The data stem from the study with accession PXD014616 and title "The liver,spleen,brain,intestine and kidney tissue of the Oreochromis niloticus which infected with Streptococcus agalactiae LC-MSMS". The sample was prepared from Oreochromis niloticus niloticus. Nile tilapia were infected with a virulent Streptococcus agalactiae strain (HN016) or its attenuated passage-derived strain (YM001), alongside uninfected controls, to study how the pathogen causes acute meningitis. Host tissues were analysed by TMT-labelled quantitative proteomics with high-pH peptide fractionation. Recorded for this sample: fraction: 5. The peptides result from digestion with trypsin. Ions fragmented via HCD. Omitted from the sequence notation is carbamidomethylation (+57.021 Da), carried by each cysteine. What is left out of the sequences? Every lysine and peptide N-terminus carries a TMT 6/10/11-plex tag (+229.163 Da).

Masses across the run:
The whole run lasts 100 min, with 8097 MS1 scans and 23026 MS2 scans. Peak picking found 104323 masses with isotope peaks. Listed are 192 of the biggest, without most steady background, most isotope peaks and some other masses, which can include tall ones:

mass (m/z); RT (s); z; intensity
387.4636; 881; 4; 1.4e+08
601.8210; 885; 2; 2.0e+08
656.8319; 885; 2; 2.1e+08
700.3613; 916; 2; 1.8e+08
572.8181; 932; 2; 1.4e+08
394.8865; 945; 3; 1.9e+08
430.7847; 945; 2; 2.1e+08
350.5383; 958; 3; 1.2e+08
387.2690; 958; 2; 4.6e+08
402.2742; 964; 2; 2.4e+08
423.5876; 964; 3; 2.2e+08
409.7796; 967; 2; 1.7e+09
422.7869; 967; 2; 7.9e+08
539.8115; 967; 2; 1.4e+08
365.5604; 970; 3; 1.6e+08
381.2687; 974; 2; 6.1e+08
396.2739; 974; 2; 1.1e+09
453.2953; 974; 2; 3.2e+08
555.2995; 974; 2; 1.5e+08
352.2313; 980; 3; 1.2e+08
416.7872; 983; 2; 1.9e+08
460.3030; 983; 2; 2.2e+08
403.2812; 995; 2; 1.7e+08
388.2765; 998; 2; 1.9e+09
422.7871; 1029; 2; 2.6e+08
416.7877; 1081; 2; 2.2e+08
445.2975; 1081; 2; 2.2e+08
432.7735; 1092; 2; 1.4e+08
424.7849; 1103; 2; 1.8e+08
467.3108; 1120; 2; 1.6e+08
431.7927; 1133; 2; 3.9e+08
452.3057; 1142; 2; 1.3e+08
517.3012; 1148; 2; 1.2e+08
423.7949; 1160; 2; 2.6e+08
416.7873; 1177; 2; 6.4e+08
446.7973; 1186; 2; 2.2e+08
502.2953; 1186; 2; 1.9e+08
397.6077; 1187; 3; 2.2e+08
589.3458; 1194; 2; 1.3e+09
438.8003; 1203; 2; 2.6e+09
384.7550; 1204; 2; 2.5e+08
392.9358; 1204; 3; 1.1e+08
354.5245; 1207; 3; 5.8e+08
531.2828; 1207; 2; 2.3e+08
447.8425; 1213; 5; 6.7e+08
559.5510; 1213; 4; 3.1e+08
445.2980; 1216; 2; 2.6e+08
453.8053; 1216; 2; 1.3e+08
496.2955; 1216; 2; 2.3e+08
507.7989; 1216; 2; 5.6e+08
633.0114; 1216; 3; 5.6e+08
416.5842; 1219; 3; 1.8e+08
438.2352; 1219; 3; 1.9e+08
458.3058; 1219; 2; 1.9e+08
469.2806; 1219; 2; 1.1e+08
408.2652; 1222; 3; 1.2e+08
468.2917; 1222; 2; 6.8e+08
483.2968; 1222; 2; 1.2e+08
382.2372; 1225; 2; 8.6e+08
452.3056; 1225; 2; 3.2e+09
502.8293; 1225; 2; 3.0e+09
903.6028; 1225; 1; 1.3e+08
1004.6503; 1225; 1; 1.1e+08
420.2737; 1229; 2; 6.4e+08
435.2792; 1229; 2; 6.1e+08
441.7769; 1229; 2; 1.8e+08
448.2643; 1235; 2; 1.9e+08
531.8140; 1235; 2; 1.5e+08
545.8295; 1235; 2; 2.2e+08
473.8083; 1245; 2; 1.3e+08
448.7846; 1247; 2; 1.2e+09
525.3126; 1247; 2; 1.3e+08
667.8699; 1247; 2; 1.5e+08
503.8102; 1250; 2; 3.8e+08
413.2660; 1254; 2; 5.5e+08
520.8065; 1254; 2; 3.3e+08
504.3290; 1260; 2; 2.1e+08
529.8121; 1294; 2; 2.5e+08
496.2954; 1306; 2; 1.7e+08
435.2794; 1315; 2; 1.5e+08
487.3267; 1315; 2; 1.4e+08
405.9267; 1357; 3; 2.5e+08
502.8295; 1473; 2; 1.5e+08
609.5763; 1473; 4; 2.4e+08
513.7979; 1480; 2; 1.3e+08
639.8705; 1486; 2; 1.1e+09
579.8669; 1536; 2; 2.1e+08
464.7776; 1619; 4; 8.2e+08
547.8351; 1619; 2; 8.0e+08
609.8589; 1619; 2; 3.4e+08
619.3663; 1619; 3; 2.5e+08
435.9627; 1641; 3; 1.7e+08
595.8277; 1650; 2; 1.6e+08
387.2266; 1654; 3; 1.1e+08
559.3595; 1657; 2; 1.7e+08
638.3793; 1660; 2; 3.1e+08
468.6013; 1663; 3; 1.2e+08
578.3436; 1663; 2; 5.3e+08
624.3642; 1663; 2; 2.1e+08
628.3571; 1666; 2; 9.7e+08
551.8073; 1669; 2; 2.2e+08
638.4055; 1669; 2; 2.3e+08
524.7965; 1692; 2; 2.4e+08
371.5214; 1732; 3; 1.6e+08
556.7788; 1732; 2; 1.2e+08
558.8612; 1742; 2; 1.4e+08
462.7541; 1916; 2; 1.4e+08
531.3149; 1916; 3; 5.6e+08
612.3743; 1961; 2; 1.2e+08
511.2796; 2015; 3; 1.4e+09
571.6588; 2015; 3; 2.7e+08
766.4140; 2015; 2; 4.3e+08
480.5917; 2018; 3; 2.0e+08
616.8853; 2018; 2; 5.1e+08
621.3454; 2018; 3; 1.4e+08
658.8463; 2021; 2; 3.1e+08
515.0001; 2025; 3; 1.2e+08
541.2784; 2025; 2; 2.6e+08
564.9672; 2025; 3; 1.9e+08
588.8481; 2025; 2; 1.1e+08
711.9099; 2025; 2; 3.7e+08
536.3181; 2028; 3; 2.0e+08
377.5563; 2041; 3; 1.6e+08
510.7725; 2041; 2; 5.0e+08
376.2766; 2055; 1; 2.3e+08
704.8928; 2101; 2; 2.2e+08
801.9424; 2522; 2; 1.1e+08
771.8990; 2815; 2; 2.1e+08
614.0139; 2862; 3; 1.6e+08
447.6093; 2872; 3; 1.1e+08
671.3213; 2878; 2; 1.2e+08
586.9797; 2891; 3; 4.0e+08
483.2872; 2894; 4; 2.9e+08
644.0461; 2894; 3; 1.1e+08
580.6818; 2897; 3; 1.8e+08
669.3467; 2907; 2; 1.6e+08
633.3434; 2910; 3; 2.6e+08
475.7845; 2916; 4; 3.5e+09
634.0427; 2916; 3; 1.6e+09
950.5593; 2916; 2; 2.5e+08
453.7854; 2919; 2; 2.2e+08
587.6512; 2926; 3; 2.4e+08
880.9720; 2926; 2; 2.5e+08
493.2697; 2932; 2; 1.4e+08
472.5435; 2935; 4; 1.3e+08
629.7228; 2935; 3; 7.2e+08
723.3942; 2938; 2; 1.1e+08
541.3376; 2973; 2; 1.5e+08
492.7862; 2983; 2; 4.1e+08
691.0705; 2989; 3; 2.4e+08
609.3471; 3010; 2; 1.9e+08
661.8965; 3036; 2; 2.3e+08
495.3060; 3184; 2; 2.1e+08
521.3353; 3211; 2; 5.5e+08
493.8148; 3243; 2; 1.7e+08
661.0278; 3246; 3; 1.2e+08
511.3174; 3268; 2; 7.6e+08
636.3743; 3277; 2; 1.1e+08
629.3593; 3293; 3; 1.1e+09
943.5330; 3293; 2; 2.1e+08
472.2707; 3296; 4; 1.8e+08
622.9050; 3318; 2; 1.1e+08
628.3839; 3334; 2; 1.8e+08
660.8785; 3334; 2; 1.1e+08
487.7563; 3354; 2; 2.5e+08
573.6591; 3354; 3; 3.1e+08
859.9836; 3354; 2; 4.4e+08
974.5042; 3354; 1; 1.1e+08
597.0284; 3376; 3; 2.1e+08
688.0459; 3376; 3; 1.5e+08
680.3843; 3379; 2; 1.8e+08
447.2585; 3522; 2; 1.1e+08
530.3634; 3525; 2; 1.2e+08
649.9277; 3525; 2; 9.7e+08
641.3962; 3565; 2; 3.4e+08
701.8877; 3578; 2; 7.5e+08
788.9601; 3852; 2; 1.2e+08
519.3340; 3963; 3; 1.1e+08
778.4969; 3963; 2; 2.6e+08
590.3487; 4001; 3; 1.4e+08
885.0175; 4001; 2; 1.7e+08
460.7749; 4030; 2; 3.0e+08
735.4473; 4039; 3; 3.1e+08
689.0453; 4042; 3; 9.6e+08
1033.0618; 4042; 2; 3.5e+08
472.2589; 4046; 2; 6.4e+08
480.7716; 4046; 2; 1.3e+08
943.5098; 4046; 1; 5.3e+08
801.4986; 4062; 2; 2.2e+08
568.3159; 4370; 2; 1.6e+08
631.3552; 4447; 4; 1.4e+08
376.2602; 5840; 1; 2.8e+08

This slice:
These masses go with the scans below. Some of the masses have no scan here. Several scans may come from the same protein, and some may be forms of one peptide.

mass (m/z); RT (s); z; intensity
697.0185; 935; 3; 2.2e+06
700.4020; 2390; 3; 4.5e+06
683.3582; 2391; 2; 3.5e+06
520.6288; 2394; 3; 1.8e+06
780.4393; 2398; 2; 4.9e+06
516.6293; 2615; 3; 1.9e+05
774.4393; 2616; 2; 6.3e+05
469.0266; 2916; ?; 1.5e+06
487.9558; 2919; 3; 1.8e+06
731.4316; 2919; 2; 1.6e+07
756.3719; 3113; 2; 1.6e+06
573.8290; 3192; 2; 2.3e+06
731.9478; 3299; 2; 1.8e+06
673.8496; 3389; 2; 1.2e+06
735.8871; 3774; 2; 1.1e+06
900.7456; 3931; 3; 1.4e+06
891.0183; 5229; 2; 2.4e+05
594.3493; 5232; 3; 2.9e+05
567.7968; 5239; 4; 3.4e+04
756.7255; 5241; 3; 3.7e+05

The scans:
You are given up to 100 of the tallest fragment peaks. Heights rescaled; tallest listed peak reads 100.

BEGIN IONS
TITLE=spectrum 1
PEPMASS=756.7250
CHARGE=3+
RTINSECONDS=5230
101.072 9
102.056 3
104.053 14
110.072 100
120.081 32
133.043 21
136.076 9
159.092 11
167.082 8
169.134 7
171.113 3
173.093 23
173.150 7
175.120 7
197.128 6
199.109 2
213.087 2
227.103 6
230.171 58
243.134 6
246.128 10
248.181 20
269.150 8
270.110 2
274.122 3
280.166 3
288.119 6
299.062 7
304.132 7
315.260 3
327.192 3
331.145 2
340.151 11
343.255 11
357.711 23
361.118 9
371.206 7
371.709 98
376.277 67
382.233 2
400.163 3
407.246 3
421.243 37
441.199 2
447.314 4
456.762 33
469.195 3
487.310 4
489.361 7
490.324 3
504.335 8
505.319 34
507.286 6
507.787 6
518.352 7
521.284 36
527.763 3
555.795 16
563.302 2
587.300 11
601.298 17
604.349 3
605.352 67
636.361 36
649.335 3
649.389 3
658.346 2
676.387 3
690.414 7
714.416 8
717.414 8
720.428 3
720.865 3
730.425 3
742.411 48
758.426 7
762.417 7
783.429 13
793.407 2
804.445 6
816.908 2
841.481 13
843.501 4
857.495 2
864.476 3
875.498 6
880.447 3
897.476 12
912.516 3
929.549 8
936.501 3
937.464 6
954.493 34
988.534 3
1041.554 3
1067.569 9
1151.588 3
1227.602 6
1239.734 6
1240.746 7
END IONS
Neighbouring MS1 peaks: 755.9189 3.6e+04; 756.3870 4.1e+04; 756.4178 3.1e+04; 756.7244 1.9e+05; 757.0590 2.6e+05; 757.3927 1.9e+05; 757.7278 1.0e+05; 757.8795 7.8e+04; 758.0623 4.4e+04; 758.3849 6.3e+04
Identified fragments: y1+ +K = 376.277, y2+ +E = 505.319, y3+ +M = 636.361, y4+ +F = 783.429, y5+ +N = 897.476, y6+ +G = 954.493, y7+ +L = 1067.569, y8+ +C = 1227.602, b1+ +L = 343.255, b2+ +F = 490.324, b3+ +D = 605.352, b4+ +H = 742.411, b4++ = 371.709, b5+ +V = 841.481, b5++ = 421.243, b6+ +A = 912.516, b6++ = 456.762, b7+ +E = 1041.554, b7++ = 521.284, b8++ +C = 601.298, b12++ = 816.908, y2-H2O+ = 487.310, y5-NH3+ = 880.447, y6-NH3+ = 937.464, a1+ = 315.260, a4+ = 714.416, internal VA = 171.113, internal CL-CO = 246.128, internal CL = 274.122, internal CLG = 331.145, internal AEC = 361.118, internal FDH = 400.163, imm E = 102.056, imm M = 104.053, imm H = 110.072, imm F = 120.081, imm C(cam) = 133.043, intact tag = 230.171
Top hit: LFDHVAECLGNFMEK
Chance of being right: 99%
From: hexokinase (LOC100693640, A0A669EX35)

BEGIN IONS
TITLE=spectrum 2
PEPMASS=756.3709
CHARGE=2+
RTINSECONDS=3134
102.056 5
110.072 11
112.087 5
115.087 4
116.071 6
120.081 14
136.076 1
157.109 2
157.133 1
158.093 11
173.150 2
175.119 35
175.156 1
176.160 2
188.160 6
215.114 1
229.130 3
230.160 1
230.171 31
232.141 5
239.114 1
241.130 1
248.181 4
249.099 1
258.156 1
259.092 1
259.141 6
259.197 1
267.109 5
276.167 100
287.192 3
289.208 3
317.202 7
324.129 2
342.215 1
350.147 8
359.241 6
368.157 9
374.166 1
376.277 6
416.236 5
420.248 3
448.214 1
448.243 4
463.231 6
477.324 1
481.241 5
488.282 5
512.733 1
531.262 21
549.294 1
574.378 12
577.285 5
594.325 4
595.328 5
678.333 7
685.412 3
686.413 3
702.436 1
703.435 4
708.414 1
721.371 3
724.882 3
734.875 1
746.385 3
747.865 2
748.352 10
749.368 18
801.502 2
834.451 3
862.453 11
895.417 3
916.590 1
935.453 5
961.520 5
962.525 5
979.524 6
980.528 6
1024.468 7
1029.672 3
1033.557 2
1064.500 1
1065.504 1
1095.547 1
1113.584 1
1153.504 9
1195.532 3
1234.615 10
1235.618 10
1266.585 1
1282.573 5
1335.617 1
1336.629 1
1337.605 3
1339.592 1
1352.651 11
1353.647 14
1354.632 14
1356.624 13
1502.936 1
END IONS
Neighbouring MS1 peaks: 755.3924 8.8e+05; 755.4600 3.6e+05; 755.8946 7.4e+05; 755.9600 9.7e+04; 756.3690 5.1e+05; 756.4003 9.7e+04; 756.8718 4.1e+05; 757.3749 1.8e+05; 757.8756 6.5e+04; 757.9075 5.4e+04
Identified fragments: y1+ +R = 175.119, y3+ +IA = 359.241, y4+ +E = 488.282, y8+ = 935.453, y9+ +E = 1064.500, y10+ +M = 1195.532, b1+ +S = 317.202, b2+ +M = 448.243, b3+ +E = 577.285, b5+ +GN = 748.352, b6+ +F = 895.417, b7+ +E = 1024.468, b8+ +E = 1153.504, b9+ +I = 1266.585, y1-H2O+ = 157.109, y1-NH3+ = 158.093, y2-NH3+ = 229.130, y3-NH3+ = 342.215, y6-H2O+ = 746.385, a1+ = 289.208, a2+ = 420.248, a3+ = 549.294, p-NH3++ = 747.865, imm E = 102.056, imm R-NH3 = 112.087, imm F = 120.081, intact tag = 230.171, y9+ isotope = 1065.504
Top hit: SMEGNFEEIAR
Chance of being right: 99%
From: DNA damage-binding protein 1 (DDB1, A0A669EFJ3)

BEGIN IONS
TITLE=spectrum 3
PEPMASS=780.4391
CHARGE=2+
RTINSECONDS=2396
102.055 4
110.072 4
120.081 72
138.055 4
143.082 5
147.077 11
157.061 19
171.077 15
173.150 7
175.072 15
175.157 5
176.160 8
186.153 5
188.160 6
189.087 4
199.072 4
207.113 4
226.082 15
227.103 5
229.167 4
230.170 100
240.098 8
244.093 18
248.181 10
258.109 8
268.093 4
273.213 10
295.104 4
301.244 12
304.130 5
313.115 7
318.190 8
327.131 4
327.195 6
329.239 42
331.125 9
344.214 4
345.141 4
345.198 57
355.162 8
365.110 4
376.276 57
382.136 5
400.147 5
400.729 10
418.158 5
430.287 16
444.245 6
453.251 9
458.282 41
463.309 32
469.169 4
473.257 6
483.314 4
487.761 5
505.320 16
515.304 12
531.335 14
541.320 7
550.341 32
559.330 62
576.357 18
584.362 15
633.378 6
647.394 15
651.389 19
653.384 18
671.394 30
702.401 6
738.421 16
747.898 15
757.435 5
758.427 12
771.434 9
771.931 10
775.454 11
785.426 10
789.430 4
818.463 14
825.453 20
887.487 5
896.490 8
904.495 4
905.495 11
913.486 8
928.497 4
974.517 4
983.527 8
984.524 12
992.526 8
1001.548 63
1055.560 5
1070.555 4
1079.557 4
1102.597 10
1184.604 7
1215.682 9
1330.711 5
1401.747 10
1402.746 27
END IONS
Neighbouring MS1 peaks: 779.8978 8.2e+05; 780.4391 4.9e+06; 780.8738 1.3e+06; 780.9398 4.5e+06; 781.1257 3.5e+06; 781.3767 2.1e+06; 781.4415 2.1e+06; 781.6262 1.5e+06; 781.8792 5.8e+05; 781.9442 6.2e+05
Identified fragments: y1+ +K = 376.276, y2+ +E = 505.320, y3+ +A = 576.357, y4+ +A = 647.394, y5+ +Q = 775.454, y6+ +E = 904.495, y7+ +P = 1001.548, y8+ +T = 1102.597, y9+ +L = 1215.682, b1+ +D = 345.198, b2+ +L = 458.282, b3+ +T = 559.330, b5+ +PE = 785.426, b6+ +Q = 913.486, b7+ +A = 984.524, b8+ +A = 1055.560, b9+ +E = 1184.604, y5-H2O+ = 757.435, y5-NH3+ = 758.427, b3-H2O+ = 541.320, a2+ = 430.287, a3+ = 531.335, p-H2O++ = 771.434, p-NH3++ = 771.931, internal PEQ = 355.162, imm E = 102.055, intact tag = 230.170
Top hit: DLTPEQAAEK
Chance of being right: 99%
From: Galactose-1-phosphate uridylyltransferase (GALT, A0A669C3S9)

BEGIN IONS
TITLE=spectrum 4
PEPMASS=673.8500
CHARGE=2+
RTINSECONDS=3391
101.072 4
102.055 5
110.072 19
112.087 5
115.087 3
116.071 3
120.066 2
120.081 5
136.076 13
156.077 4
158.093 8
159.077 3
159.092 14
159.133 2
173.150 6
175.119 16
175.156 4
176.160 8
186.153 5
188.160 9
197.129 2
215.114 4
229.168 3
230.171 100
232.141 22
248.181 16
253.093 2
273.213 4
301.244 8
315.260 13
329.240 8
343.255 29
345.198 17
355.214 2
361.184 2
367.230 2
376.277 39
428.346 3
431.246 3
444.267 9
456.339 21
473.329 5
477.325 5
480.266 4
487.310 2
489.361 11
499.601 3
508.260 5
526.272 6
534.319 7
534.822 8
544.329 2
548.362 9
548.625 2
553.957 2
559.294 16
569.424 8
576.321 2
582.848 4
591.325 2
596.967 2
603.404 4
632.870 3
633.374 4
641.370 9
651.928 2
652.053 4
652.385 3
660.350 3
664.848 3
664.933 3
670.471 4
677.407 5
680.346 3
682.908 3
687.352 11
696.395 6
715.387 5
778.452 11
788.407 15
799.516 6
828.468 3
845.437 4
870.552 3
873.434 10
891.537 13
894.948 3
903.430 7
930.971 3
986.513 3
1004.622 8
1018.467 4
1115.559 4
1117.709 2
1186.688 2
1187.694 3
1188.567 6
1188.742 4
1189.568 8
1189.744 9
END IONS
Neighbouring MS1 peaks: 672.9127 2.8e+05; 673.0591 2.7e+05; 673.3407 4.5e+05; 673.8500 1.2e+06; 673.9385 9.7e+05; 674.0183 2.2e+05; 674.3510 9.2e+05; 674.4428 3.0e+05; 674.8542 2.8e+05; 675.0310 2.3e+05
Identified fragments: y1+ +R = 175.119, y2+ +G = 232.141, y3+ +E = 361.184, y5+ +WL = 660.350, y6+ +Q = 788.407, y7+ +D = 903.430, y8+ +D = 1018.467, b1+ +V = 329.240, b2+ +D = 444.267, b3+ +D = 559.294, b4+ +Q = 687.352, b5+ +W = 873.434, b6+ +L = 986.513, b7+ +E = 1115.559, y1-NH3+ = 158.093, y2-NH3+ = 215.114, a1+ = 301.244, a5+ = 845.437, p-H2O++ = 664.848, imm Q = 101.072, imm E = 102.055, imm R-NH3 = 112.087, imm W = 159.092, intact tag = 230.171
Top hit: VDDQWLEGR
Chance of being right: 99%
From: Sorbin and SH3 domain containing 3 (sorbs3, I3K0M8)
Looks chimeric with: LILTEATK/2 at m/z 673.94, with y1+ = 376.277, b2+ = 456.339, y2+ = 477.325, y3+ = 548.362, b3+ = 569.424, b4+ = 670.471, y4+ = 677.407, y5+ = 778.452, b5+ = 799.516, b6+ = 870.552, y6+ = 891.537, y7+ = 1004.622

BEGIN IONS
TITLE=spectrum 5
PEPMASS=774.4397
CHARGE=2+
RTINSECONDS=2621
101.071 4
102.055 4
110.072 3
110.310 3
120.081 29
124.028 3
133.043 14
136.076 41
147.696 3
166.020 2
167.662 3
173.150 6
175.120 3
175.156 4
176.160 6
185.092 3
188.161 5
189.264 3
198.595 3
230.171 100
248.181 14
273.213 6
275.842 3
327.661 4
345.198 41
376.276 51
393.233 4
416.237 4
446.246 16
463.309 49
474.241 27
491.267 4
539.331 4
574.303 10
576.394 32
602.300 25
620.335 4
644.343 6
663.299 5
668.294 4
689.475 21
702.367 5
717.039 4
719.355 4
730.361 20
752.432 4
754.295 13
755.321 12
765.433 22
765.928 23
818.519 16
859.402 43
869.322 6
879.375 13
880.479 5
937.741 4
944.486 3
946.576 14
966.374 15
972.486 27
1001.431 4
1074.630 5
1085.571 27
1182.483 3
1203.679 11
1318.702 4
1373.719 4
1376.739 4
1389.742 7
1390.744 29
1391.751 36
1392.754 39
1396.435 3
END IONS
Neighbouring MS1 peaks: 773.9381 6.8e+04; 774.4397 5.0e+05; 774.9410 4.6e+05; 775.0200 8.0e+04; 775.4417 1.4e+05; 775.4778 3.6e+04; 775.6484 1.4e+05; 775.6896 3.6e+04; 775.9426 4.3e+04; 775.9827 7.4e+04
Identified fragments: y1+ +K = 376.276, y2+ +S = 463.309, y3+ +L = 576.394, y4+ +I = 689.475, y5+ +E = 818.519, y6+ +Q = 946.576, y7+ +Q = 1074.630, y8+ +E = 1203.679, b1+ +D = 345.198, b2+ +E = 474.241, b3+ +Q = 602.300, b4+ +Q = 730.361, b5+ +E = 859.402, b6+ +I = 972.486, b7+ +L = 1085.571, a2+ = 446.246, a3+ = 574.303, a4+ = 702.367, a6+ = 944.486, p-H2O++ = 765.433, p-NH3++ = 765.928, imm Q = 101.071, imm E = 102.055, intact tag = 230.171
Top hit: DEQQEILSK
Chance of being right: 99%
From: Cyclin-G-associated kinase (GAK, A0A669AWT2)

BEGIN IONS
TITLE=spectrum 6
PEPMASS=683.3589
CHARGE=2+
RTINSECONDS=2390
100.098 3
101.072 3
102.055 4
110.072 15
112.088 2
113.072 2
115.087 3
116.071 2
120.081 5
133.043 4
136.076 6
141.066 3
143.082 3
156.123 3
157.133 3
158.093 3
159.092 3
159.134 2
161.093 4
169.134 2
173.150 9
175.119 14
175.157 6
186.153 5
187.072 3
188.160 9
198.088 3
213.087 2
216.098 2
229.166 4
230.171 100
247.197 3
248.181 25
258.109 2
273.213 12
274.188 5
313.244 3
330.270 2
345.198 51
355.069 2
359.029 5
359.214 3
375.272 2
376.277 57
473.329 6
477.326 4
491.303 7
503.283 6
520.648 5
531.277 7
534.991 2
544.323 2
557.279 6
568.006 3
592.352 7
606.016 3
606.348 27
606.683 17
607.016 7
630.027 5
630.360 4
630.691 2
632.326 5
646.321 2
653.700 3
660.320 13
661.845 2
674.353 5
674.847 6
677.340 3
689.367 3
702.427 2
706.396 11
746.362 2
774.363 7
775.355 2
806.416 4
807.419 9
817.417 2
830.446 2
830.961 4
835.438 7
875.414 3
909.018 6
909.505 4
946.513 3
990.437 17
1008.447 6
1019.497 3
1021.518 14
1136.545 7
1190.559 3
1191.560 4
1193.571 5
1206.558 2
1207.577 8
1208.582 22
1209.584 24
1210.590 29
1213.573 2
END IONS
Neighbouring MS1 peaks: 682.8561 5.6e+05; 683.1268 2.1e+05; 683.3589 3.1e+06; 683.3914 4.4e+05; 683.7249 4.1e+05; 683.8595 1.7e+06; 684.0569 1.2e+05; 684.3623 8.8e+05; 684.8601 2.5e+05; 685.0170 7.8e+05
Identified fragments: y1+ +K = 376.277, y2+ +D = 491.303, y3+ +T = 592.352, y4+ +N = 706.396, y5+ +E = 835.438, y6+ +W = 1021.518, b1+ +D = 345.198, b2+ +W = 531.277, b3+ +E = 660.320, b4+ +N = 774.363, b5+ +T = 875.414, b6+ +D = 990.437, y4-NH3+ = 689.367, a2+ = 503.283, a3+ = 632.326, p-H2O++ = 674.353, p-NH3++ = 674.847, imm E = 102.055, imm W = 159.092, intact tag = 230.171
Top hit: DWENTDK
Chance of being right: 99%
From: Arylsulfatase K (ARSK, A0A669CFC5)

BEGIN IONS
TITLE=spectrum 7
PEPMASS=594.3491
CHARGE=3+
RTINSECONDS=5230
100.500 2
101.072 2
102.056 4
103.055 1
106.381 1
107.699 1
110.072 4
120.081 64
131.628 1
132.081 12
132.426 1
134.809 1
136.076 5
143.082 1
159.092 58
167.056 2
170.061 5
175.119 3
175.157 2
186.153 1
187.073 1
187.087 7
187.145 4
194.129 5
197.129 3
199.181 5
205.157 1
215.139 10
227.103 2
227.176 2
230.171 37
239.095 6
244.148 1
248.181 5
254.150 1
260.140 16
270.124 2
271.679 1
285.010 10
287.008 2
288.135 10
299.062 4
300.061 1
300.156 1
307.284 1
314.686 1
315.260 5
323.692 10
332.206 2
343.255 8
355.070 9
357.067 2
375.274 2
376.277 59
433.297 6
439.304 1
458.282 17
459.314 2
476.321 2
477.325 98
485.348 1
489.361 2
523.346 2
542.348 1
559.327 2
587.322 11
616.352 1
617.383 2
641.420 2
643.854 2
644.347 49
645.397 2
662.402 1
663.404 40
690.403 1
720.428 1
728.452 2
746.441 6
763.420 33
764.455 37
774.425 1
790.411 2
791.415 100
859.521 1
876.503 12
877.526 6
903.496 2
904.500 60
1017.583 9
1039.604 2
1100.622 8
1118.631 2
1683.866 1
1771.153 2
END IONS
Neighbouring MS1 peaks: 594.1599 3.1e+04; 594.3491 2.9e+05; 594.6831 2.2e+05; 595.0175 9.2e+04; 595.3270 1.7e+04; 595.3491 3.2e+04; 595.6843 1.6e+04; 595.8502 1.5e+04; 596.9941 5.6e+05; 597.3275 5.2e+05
Identified fragments: y1+ +K = 376.277, y2+ +T = 477.325, y3+ +W = 663.404, y3++ = 332.206, y4+ +T = 764.455, b1+ +L = 343.255, b2+ +D = 458.282, b3+ +E = 587.322, b4+ +G = 644.347, b5+ +F = 791.415, b6+ +L = 904.500, b7+ +I = 1017.583, b8+ +T = 1118.631, y2-H2O+ = 459.314, y3-H2O+ = 645.397, y3-NH3++ = 323.692, y4-H2O+ = 746.441, y5-H2O+ = 859.521, b8-H2O+ = 1100.622, a1+ = 315.260, a3+ = 559.327, a4+ = 616.352, a5+ = 763.420, a6+ = 876.503, internal EG = 187.073, internal IT-CO = 187.145, internal IT-H2O = 197.129, internal LI-CO = 199.181, internal IT = 215.139, internal LI = 227.176, internal TW-CO = 260.140, internal TW-H2O = 270.124, internal TW = 288.135, imm E = 102.056, imm F = 120.081, imm W = 159.092, intact tag = 230.171
Top hit: LDEGFLITWTK
Chance of being right: 99%
From: hexokinase (LOC100693640, A0A669EX35)

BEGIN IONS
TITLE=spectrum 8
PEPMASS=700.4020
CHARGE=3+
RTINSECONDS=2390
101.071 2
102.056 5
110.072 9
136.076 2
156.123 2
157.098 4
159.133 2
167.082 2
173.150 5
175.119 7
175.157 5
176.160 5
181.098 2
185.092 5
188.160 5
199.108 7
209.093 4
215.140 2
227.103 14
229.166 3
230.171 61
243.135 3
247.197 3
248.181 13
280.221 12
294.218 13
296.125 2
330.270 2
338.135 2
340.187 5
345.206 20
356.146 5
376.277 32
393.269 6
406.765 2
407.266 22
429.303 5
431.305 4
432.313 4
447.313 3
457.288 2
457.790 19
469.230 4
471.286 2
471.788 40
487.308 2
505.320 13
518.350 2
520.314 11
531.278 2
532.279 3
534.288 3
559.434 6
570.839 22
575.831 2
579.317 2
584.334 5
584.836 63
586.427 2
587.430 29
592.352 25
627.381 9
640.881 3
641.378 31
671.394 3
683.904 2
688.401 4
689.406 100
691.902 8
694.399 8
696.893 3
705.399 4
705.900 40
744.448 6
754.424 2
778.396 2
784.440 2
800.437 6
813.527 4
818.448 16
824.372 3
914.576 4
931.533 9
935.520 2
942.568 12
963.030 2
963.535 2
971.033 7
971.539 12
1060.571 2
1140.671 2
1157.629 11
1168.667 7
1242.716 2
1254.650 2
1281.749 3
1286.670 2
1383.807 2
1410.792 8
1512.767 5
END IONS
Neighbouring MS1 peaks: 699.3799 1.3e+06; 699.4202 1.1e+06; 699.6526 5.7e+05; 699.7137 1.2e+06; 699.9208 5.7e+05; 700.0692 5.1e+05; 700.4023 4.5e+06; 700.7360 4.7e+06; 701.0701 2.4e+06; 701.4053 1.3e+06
Identified fragments: y1+ +K = 376.277, y2+ +E = 505.320, y3+ +S = 592.352, y4+ +P = 689.406, y4++ = 345.206, y5+ +E = 818.448, y6+ +L = 931.533, y7+ +E = 1060.571, y8+ +P = 1157.629, y8++ = 579.317, y9+ +E = 1286.670, y11+ +PE = 1512.767, b1+ +K = 587.430, b1++ = 294.218, b3+ +PE = 813.527, b3++ = 407.266, b4+ +E = 942.568, b4++ = 471.788, b5++ +P = 520.314, b6+ +E = 1168.667, b6++ = 584.836, b7+ +L = 1281.749, b7++ = 641.378, b8+ +E = 1410.792, b8++ = 705.900, b9++ +P = 754.424, y2-H2O+ = 487.308, y4-H2O+ = 671.394, y5-H2O+ = 800.437, b6-H2O++ = 575.831, b8-H2O++ = 696.893, a1+ = 559.434, a4+ = 914.576, a6+ = 1140.671, p-H2O+++ = 694.399, internal PS-CO = 157.098, internal PS-H2O = 167.082, internal PS = 185.092, internal PE-CO = 199.108, internal PE-H2O = 209.093, internal EL-CO = 215.140, internal PE = 227.103, internal EL = 243.135, internal PEE-H2O = 338.135, internal PEL = 340.187, internal PEE = 356.146, internal EPEL = 469.230, imm E = 102.056, intact tag = 230.171
Top hit: KPEEPELEPSEK
Chance of being right: 99%
From: Sorbin and SH3 domain containing 3 (sorbs3, I3K0M8)

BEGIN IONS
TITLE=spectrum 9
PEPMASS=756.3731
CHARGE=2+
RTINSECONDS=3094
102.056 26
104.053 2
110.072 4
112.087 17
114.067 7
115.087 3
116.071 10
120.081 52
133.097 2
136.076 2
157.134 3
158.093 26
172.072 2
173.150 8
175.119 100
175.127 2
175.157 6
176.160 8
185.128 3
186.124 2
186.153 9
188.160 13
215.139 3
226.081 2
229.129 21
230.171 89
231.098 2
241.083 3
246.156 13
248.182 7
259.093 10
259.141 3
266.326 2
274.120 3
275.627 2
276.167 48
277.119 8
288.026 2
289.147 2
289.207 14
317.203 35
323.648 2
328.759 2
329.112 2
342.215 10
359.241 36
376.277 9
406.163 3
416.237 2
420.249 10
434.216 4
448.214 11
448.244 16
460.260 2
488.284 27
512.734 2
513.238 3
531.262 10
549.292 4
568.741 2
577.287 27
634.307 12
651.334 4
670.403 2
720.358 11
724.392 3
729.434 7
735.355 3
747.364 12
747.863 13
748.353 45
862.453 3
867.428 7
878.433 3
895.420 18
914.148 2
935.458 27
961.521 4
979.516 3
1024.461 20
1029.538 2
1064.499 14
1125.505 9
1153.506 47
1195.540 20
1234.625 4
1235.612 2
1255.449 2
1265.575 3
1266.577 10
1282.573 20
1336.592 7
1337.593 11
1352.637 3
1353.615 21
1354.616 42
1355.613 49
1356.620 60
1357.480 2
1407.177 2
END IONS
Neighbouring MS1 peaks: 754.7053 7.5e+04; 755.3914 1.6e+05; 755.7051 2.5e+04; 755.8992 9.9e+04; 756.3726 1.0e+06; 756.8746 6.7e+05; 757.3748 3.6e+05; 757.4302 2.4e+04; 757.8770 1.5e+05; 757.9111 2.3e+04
The same precursor as scan 2. The peaks in common include that scan's b7+, b8+, y1+, y3+, y4+, y8+, y9+ and y10+.
Identified fragments: y1+ +R = 175.119, y2+ +A = 246.156, y3+ +I = 359.241, y4+ +E = 488.284, y7+ +NFE = 878.433, y8+ +G = 935.458, y9+ +E = 1064.499, y10+ +M = 1195.540, b1+ +S = 317.203, b2+ +M = 448.244, b3+ +E = 577.287, b4+ +G = 634.307, b5+ +N = 748.353, b6+ +F = 895.420, b7+ +E = 1024.461, b8+ +E = 1153.506, y1-NH3+ = 158.093, y2-NH3+ = 229.129, y3-NH3+ = 342.215, a1+ = 289.207, a2+ = 420.249, a3+ = 549.292, a5+ = 720.358, a6+ = 867.428, a8+ = 1125.505, p-H2O++ = 747.364, p-NH3++ = 747.863, internal IA-CO = 157.134, internal GN = 172.072, internal IA = 185.128, internal EE-CO = 231.098, internal EE-H2O = 241.083, internal EE = 259.093, internal FE = 277.119, internal FEE = 406.163, imm E = 102.056, imm M = 104.053, imm R-NH3 = 112.087, imm F = 120.081, intact tag = 230.171
Top hit: SMEGNFEEIAR
Chance of being right: 99%
From: DNA damage-binding protein 1 (DDB1, A0A669EFJ3)

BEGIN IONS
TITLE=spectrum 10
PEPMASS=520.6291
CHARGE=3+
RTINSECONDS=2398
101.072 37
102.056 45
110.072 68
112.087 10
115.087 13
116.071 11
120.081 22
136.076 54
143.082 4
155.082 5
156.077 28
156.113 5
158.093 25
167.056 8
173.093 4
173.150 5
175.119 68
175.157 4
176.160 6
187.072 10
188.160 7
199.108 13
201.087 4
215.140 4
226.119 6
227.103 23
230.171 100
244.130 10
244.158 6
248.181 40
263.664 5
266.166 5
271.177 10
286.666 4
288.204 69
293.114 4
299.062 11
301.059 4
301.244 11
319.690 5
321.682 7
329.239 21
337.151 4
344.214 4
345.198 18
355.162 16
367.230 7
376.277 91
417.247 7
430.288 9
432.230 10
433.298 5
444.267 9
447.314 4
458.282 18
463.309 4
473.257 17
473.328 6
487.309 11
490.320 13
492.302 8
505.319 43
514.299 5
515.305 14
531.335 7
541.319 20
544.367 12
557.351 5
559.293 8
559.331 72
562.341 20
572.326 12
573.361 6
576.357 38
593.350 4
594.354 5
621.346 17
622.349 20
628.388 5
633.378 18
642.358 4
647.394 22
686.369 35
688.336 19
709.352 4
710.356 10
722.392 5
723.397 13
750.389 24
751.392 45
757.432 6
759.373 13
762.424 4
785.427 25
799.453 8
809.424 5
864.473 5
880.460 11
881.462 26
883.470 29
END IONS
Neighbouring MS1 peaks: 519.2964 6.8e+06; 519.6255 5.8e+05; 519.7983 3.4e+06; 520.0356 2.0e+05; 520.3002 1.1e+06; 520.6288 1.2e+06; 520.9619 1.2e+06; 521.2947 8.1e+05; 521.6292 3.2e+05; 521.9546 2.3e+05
Same neutral mass as scan 3, in a different charge state and at about the same time. The peaks in common include that scan's b1+, b2+, b3+, b5+, y1+, y2+, y3+ and y4+.
Identified fragments: y1+ +K = 376.277, y2+ +E = 505.319, y3+ +A = 576.357, y4+ +A = 647.394, b1+ +D = 345.198, b2+ +L = 458.282, b3+ +T = 559.331, b5+ +PE = 785.427, y2-H2O+ = 487.309, y2-H2O++ = 244.158, b3-H2O+ = 541.319, a2+ = 430.288, a3+ = 531.335, a5+ = 757.432, internal PEQ-H2O = 337.151, internal PEQ = 355.162, imm Q = 101.072, imm E = 102.056, intact tag = 230.171
Top hit: DLTPEQAAEK
Chance of being right: 99%
From: Galactose-1-phosphate uridylyltransferase (GALT, A0A669C3S9)

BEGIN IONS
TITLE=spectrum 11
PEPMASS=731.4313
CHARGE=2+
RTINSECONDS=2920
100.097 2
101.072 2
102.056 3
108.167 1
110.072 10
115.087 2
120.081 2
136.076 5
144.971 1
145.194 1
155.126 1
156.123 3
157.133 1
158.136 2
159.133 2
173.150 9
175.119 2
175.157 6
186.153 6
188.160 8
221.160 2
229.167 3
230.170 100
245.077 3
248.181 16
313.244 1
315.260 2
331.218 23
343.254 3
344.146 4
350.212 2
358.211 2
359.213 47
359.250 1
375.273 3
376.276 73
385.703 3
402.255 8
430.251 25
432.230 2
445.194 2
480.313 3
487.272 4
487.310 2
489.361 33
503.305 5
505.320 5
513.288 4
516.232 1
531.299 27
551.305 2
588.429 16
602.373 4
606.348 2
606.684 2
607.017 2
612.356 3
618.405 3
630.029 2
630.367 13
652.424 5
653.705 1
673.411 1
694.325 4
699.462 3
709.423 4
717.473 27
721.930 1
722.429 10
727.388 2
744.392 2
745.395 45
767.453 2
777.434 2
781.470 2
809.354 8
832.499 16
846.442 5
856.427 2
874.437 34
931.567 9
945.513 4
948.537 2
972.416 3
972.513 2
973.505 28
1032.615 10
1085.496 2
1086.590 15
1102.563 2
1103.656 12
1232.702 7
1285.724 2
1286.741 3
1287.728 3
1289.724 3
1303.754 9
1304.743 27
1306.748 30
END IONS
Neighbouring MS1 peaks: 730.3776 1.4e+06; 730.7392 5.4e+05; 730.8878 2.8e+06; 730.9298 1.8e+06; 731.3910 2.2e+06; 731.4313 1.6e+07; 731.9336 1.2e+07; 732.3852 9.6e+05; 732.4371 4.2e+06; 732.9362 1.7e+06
Identified fragments: y1+ +K = 376.276, y2+ +I = 489.361, y3+ +V = 588.429, y4+ +E = 717.473, y5+ +D = 832.499, y6+ +V = 931.567, y7+ +T = 1032.615, y8+ +A = 1103.656, b1+ +E = 359.213, b2+ +A = 430.251, b3+ +T = 531.299, b4+ +V = 630.367, b5+ +D = 745.395, b6+ +E = 874.437, b7+ +V = 973.505, b8+ +I = 1086.590, y1-NH3+ = 359.250, y4-H2O+ = 699.462, b3-H2O+ = 513.288, b4-H2O+ = 612.356, b5-H2O+ = 727.388, b6-H2O+ = 856.427, a1+ = 331.218, a2+ = 402.255, a3+ = 503.305, a4+ = 602.373, a6+ = 846.442, a7+ = 945.513, p-H2O++ = 722.429, internal DE = 245.077, internal VDE = 344.146, internal TVDE = 445.194, imm E = 102.056, intact tag = 230.170
Top hit: EATVDEVIK
Chance of being right: 99%
From: DNA damage-binding protein 1 (DDB1, A0A669EFJ3)

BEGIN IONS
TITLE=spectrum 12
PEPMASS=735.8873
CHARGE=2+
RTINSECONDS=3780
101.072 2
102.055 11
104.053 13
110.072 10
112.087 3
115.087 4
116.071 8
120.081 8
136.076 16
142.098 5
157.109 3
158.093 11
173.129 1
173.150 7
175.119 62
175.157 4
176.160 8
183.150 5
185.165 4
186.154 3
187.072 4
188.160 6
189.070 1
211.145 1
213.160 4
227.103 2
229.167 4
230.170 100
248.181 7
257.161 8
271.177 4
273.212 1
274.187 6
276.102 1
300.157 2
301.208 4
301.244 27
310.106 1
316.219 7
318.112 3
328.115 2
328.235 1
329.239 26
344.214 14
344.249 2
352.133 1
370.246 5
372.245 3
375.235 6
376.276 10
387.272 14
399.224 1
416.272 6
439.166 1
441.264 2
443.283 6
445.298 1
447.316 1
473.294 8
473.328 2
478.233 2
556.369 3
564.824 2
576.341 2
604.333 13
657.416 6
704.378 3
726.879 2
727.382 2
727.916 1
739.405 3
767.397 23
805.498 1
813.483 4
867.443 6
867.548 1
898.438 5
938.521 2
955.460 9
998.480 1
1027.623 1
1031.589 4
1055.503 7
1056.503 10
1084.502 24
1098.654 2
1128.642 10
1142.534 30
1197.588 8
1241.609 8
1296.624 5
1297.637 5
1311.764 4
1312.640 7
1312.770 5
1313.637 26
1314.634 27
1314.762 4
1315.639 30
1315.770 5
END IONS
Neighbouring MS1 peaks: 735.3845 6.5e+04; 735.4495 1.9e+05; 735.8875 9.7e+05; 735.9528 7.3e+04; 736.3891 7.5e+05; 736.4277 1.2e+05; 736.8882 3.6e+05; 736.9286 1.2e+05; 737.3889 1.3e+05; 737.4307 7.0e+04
Identified fragments: y1+ +R = 175.119, y2+ +V = 274.187, y3+ +L = 387.272, y6+ +MGE = 704.378, y7+ +Y = 867.443, y8+ +M = 998.480, y9+ +G = 1055.503, y10+ +S = 1142.534, b1+ +V = 329.239, b2+ +S = 416.272, b3+ +G = 473.294, b4+ +M = 604.333, b5+ +Y = 767.397, b6+ +M = 898.438, b7+ +G = 955.460, b8+ +E = 1084.502, b9+ +L = 1197.588, y1-H2O+ = 157.109, y1-NH3+ = 158.093, y2-NH3+ = 257.161, y3-NH3+ = 370.246, a1+ = 301.244, a3+ = 445.298, a4+ = 576.341, a5+ = 739.405, a8+ = 1056.503, p-H2O++ = 726.879, internal LV-CO = 185.165, internal GE = 187.072, internal GM = 189.070, internal LV = 213.160, internal SGM = 276.102, internal GEL = 300.157, internal MGE = 318.112, internal GMY = 352.133, internal GELV = 399.224, internal SGMY = 439.166, imm E = 102.055, imm M = 104.053, imm R-NH3 = 112.087, imm Y = 136.076, intact tag = 230.170, p-H2O++ isotope = 727.382
Top hit: VSGMYMGELVR
Chance of being right: 99%
From: hexokinase (LOC100693640, A0A669EX35)

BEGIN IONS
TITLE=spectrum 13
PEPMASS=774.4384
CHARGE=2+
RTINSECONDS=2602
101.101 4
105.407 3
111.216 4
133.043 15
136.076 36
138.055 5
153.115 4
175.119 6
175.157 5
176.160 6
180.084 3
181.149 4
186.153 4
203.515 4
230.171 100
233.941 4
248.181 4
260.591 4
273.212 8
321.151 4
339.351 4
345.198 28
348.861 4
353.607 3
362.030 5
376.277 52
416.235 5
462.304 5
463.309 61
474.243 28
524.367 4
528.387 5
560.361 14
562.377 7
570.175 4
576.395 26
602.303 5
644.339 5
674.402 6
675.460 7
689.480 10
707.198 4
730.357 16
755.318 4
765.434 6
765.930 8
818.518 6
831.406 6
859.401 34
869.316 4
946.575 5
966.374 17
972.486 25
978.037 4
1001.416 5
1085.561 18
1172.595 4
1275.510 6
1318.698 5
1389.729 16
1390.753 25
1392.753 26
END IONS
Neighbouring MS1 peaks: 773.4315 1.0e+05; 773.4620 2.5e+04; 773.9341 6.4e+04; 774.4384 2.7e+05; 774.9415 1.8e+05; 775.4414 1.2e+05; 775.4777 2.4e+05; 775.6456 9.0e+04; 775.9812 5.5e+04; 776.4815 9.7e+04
The same precursor as scan 5 and at about the same time. Shared peaks include scan 5's b6+, b7+, y1+, y2+, y3+, y4+, y5+ and y6+.
Identified fragments: y1+ +K = 376.277, y2+ +S = 463.309, y3+ +L = 576.395, y4+ +I = 689.480, y5+ +E = 818.518, y6+ +Q = 946.575, b1+ +D = 345.198, b2+ +E = 474.243, b3+ +Q = 602.303, b4+ +Q = 730.357, b5+ +E = 859.401, b6+ +I = 972.486, b7+ +L = 1085.561, b8+ +S = 1172.595, a5+ = 831.406, p-H2O++ = 765.434, p-NH3++ = 765.930, intact tag = 230.171
Top hit: DEQQEILSK
Chance of being right: 99%
From: Cyclin-G-associated kinase (GAK, A0A669AWT2)

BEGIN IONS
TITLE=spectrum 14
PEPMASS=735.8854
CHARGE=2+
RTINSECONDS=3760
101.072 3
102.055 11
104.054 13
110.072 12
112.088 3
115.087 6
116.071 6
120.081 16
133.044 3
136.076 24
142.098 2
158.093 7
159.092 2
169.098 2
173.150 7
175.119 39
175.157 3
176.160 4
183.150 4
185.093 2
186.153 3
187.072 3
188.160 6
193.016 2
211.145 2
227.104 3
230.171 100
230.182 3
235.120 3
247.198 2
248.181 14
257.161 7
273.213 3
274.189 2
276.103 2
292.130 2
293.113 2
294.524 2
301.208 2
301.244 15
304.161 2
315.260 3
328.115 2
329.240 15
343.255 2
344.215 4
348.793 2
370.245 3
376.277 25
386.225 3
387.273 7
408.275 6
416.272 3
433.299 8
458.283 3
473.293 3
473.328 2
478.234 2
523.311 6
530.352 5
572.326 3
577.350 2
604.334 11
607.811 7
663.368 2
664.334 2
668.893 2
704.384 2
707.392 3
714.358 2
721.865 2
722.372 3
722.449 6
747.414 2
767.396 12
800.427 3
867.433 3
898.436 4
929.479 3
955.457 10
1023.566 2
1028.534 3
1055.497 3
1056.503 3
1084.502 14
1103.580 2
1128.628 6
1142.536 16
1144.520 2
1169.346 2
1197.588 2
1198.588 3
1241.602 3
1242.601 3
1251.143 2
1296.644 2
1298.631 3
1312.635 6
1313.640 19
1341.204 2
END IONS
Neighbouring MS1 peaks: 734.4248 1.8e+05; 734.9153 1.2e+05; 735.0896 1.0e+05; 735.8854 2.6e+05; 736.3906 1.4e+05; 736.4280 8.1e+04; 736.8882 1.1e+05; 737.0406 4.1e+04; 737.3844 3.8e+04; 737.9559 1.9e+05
Same precursor as scan 12 and at about the same time. The peaks in common include that scan's b9+, y1+, y2+, y3+, y6+, y7+, y9+ and y10+.
Identified fragments: y1+ +R = 175.119, y2+ +V = 274.189, y3+ +L = 387.273, y6+ +MGE = 704.384, y7+ +Y = 867.433, y9+ +GM = 1055.497, y10+ +S = 1142.536, b1+ +V = 329.240, b2+ +S = 416.272, b3+ +G = 473.293, b4+ +M = 604.334, b5+ +Y = 767.396, b6+ +M = 898.436, b7+ +G = 955.457, b8+ +E = 1084.502, b9+ +L = 1197.588, b10+ +V = 1296.644, y1-NH3+ = 158.093, y2-NH3+ = 257.161, y3-NH3+ = 370.245, a1+ = 301.244, a8+ = 1056.503, internal SGM = 276.103, imm E = 102.055, imm M = 104.054, imm R-NH3 = 112.088, imm Y = 136.076, intact tag = 230.171, b9+ isotope = 1198.588
Top hit: VSGMYMGELVR
Chance of being right: 99%
From: hexokinase (LOC100693640, A0A669EX35)

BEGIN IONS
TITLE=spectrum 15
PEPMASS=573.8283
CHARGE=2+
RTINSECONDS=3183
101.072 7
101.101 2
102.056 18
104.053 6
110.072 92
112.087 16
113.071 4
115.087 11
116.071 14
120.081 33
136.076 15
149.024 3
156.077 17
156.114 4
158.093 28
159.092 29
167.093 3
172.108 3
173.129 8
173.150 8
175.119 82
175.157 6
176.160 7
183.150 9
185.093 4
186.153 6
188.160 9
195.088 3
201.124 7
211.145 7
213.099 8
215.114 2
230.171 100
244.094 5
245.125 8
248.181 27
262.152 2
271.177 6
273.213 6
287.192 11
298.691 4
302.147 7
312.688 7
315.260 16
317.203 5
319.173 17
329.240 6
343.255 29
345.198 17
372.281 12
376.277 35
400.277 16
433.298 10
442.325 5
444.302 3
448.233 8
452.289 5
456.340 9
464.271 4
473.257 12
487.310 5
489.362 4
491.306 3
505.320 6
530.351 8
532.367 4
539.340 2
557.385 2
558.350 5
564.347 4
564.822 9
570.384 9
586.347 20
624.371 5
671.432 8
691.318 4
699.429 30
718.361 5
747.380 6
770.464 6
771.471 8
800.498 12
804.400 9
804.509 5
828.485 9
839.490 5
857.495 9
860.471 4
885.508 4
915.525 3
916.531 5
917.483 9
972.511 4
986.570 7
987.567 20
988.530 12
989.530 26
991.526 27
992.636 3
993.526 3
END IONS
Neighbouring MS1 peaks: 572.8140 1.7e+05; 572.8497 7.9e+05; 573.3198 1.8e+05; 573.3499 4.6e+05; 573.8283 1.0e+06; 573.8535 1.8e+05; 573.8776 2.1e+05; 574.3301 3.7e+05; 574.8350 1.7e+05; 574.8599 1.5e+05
Identified fragments: y1+ +R = 175.119, y3+ +SG = 319.173, y6+ +WLE = 747.380, y7+ +I = 860.471, b1+ +G = 287.192, b2+ +I = 400.277, b5+ +WLE = 828.485, y1-NH3+ = 158.093, y2-NH3+ = 215.114, y3-NH3+ = 302.147, a2+ = 372.281, p-H2O++ = 564.822, imm E = 102.056, imm R-NH3 = 112.087, imm W = 159.092, intact tag = 230.171
Top hit: GIWLESGR
Chance of being right: 98%
From: Talin 2 (TLN2, A0A669DFJ1)
Looks chimeric with: DQLLASIR/2 at m/z 572.85, with b2+ = 473.257, b4+ = 699.429, b5+ = 770.464, y7+ = 800.498, b6+ = 857.495

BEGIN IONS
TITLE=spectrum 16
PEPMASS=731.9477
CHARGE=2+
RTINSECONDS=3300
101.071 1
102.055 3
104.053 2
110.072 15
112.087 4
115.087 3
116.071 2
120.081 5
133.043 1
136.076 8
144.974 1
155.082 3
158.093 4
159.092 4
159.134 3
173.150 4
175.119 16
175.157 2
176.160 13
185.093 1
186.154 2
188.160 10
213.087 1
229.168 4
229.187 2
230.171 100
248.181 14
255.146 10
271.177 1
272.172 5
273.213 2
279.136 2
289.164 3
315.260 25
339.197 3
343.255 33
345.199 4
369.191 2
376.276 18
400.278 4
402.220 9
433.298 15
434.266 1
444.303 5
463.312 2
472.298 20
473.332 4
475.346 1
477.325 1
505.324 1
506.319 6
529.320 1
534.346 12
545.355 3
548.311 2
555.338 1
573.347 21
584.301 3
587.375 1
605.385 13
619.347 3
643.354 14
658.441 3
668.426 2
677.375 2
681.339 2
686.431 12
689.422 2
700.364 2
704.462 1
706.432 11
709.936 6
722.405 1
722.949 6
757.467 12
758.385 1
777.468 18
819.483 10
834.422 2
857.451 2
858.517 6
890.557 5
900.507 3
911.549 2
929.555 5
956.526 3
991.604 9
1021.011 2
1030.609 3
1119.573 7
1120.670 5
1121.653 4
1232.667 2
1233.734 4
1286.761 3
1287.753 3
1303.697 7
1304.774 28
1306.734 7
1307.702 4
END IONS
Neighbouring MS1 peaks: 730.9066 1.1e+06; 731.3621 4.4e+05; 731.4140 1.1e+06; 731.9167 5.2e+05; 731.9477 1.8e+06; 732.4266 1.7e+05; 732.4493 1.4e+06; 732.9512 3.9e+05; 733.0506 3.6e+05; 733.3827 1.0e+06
Identified fragments: y1+ +K = 376.276, y2+ +G = 433.298, y3+ +T = 534.346, y4+ +A = 605.385, y5+ +T = 706.432, y6+ +A = 777.468, y7+ +I = 890.557, y8+ +T = 991.604, b1+ +L = 343.255, b2+ +E = 472.298, b3+ +T = 573.347, b4+ +I = 686.431, b5+ +A = 757.467, b6+ +T = 858.517, b7+ +A = 929.555, b8+ +T = 1030.609, y4-H2O+ = 587.375, b3-H2O+ = 555.338, b4-H2O+ = 668.426, b7-H2O+ = 911.549, a1+ = 315.260, a2+ = 444.303, a3+ = 545.355, p-H2O++ = 722.949, imm E = 102.055, intact tag = 230.171
Top hit: LETIATATGK
Chance of being right: 99%
From: Delta(14)-sterol reductase TM7SF2 (TM7SF2, A0A669D9L9)
Looks chimeric with: IYVVDVGTNPR/2 at m/z 731.42, with y1+ = 175.119, y2+ = 272.172, b2+ = 506.319, y6+ = 643.354, b4+ = 704.462, y7+ = 758.385, b5+ = 819.483, y8+ = 857.451, y9+ = 956.526

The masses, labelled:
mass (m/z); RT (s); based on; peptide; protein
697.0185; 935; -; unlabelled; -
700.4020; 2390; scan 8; KPEEPELEPSEK; sorbs3
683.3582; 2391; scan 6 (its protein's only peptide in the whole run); DWENTDK; ARSK (rests on one peptide)
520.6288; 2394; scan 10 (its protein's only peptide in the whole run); DLTPEQAAEK; GALT (rests on one peptide)
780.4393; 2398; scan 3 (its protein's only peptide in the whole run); DLTPEQAAEK; GALT (rests on one peptide)
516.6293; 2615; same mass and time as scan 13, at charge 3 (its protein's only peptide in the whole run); DEQQEILSK; GAK (rests on one peptide)
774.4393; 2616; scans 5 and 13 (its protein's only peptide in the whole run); DEQQEILSK; GAK (rests on one peptide)
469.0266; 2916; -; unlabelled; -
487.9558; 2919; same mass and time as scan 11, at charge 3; EATVDEVIK; DDB1
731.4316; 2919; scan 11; EATVDEVIK; DDB1
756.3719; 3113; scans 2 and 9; SMEGNFEEIAR; DDB1
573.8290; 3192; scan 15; GIWLESGR; TLN2
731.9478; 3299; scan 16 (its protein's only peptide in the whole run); LETIATATGK; TM7SF2 (rests on one peptide)
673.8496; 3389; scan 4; VDDQWLEGR; sorbs3
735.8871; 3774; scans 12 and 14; VSGMYMGELVR; hexokinase (A0A669EX35)
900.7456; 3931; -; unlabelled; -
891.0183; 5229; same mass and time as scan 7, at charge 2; LDEGFLITWTK; hexokinase (A0A669EX35)
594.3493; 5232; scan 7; LDEGFLITWTK; hexokinase (A0A669EX35)
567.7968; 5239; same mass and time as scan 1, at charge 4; LFDHVAECLGNFMEK; hexokinase (A0A669EX35)
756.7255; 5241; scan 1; LFDHVAECLGNFMEK; hexokinase (A0A669EX35)

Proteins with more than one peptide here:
- Scans 1, 7, 12 and 14: 3 peptides of hexokinase (LOC100693640, A0A669EX35). These scans cover residues 691-705, 728-738 and 861-871 of its 1074 residues.
- Scans 2, 9 and 11: 2 peptides of DNA damage-binding protein 1 (DDB1, A0A669EFJ3). These scans cover residues 937-947 and 1123-1131 of its 1140 residues.
- Scans 4 and 8: 2 peptides of Sorbin and SH3 domain containing 3 (sorbs3, I3K0M8). These scans cover residues 155-166 and 459-467 of its 720 residues.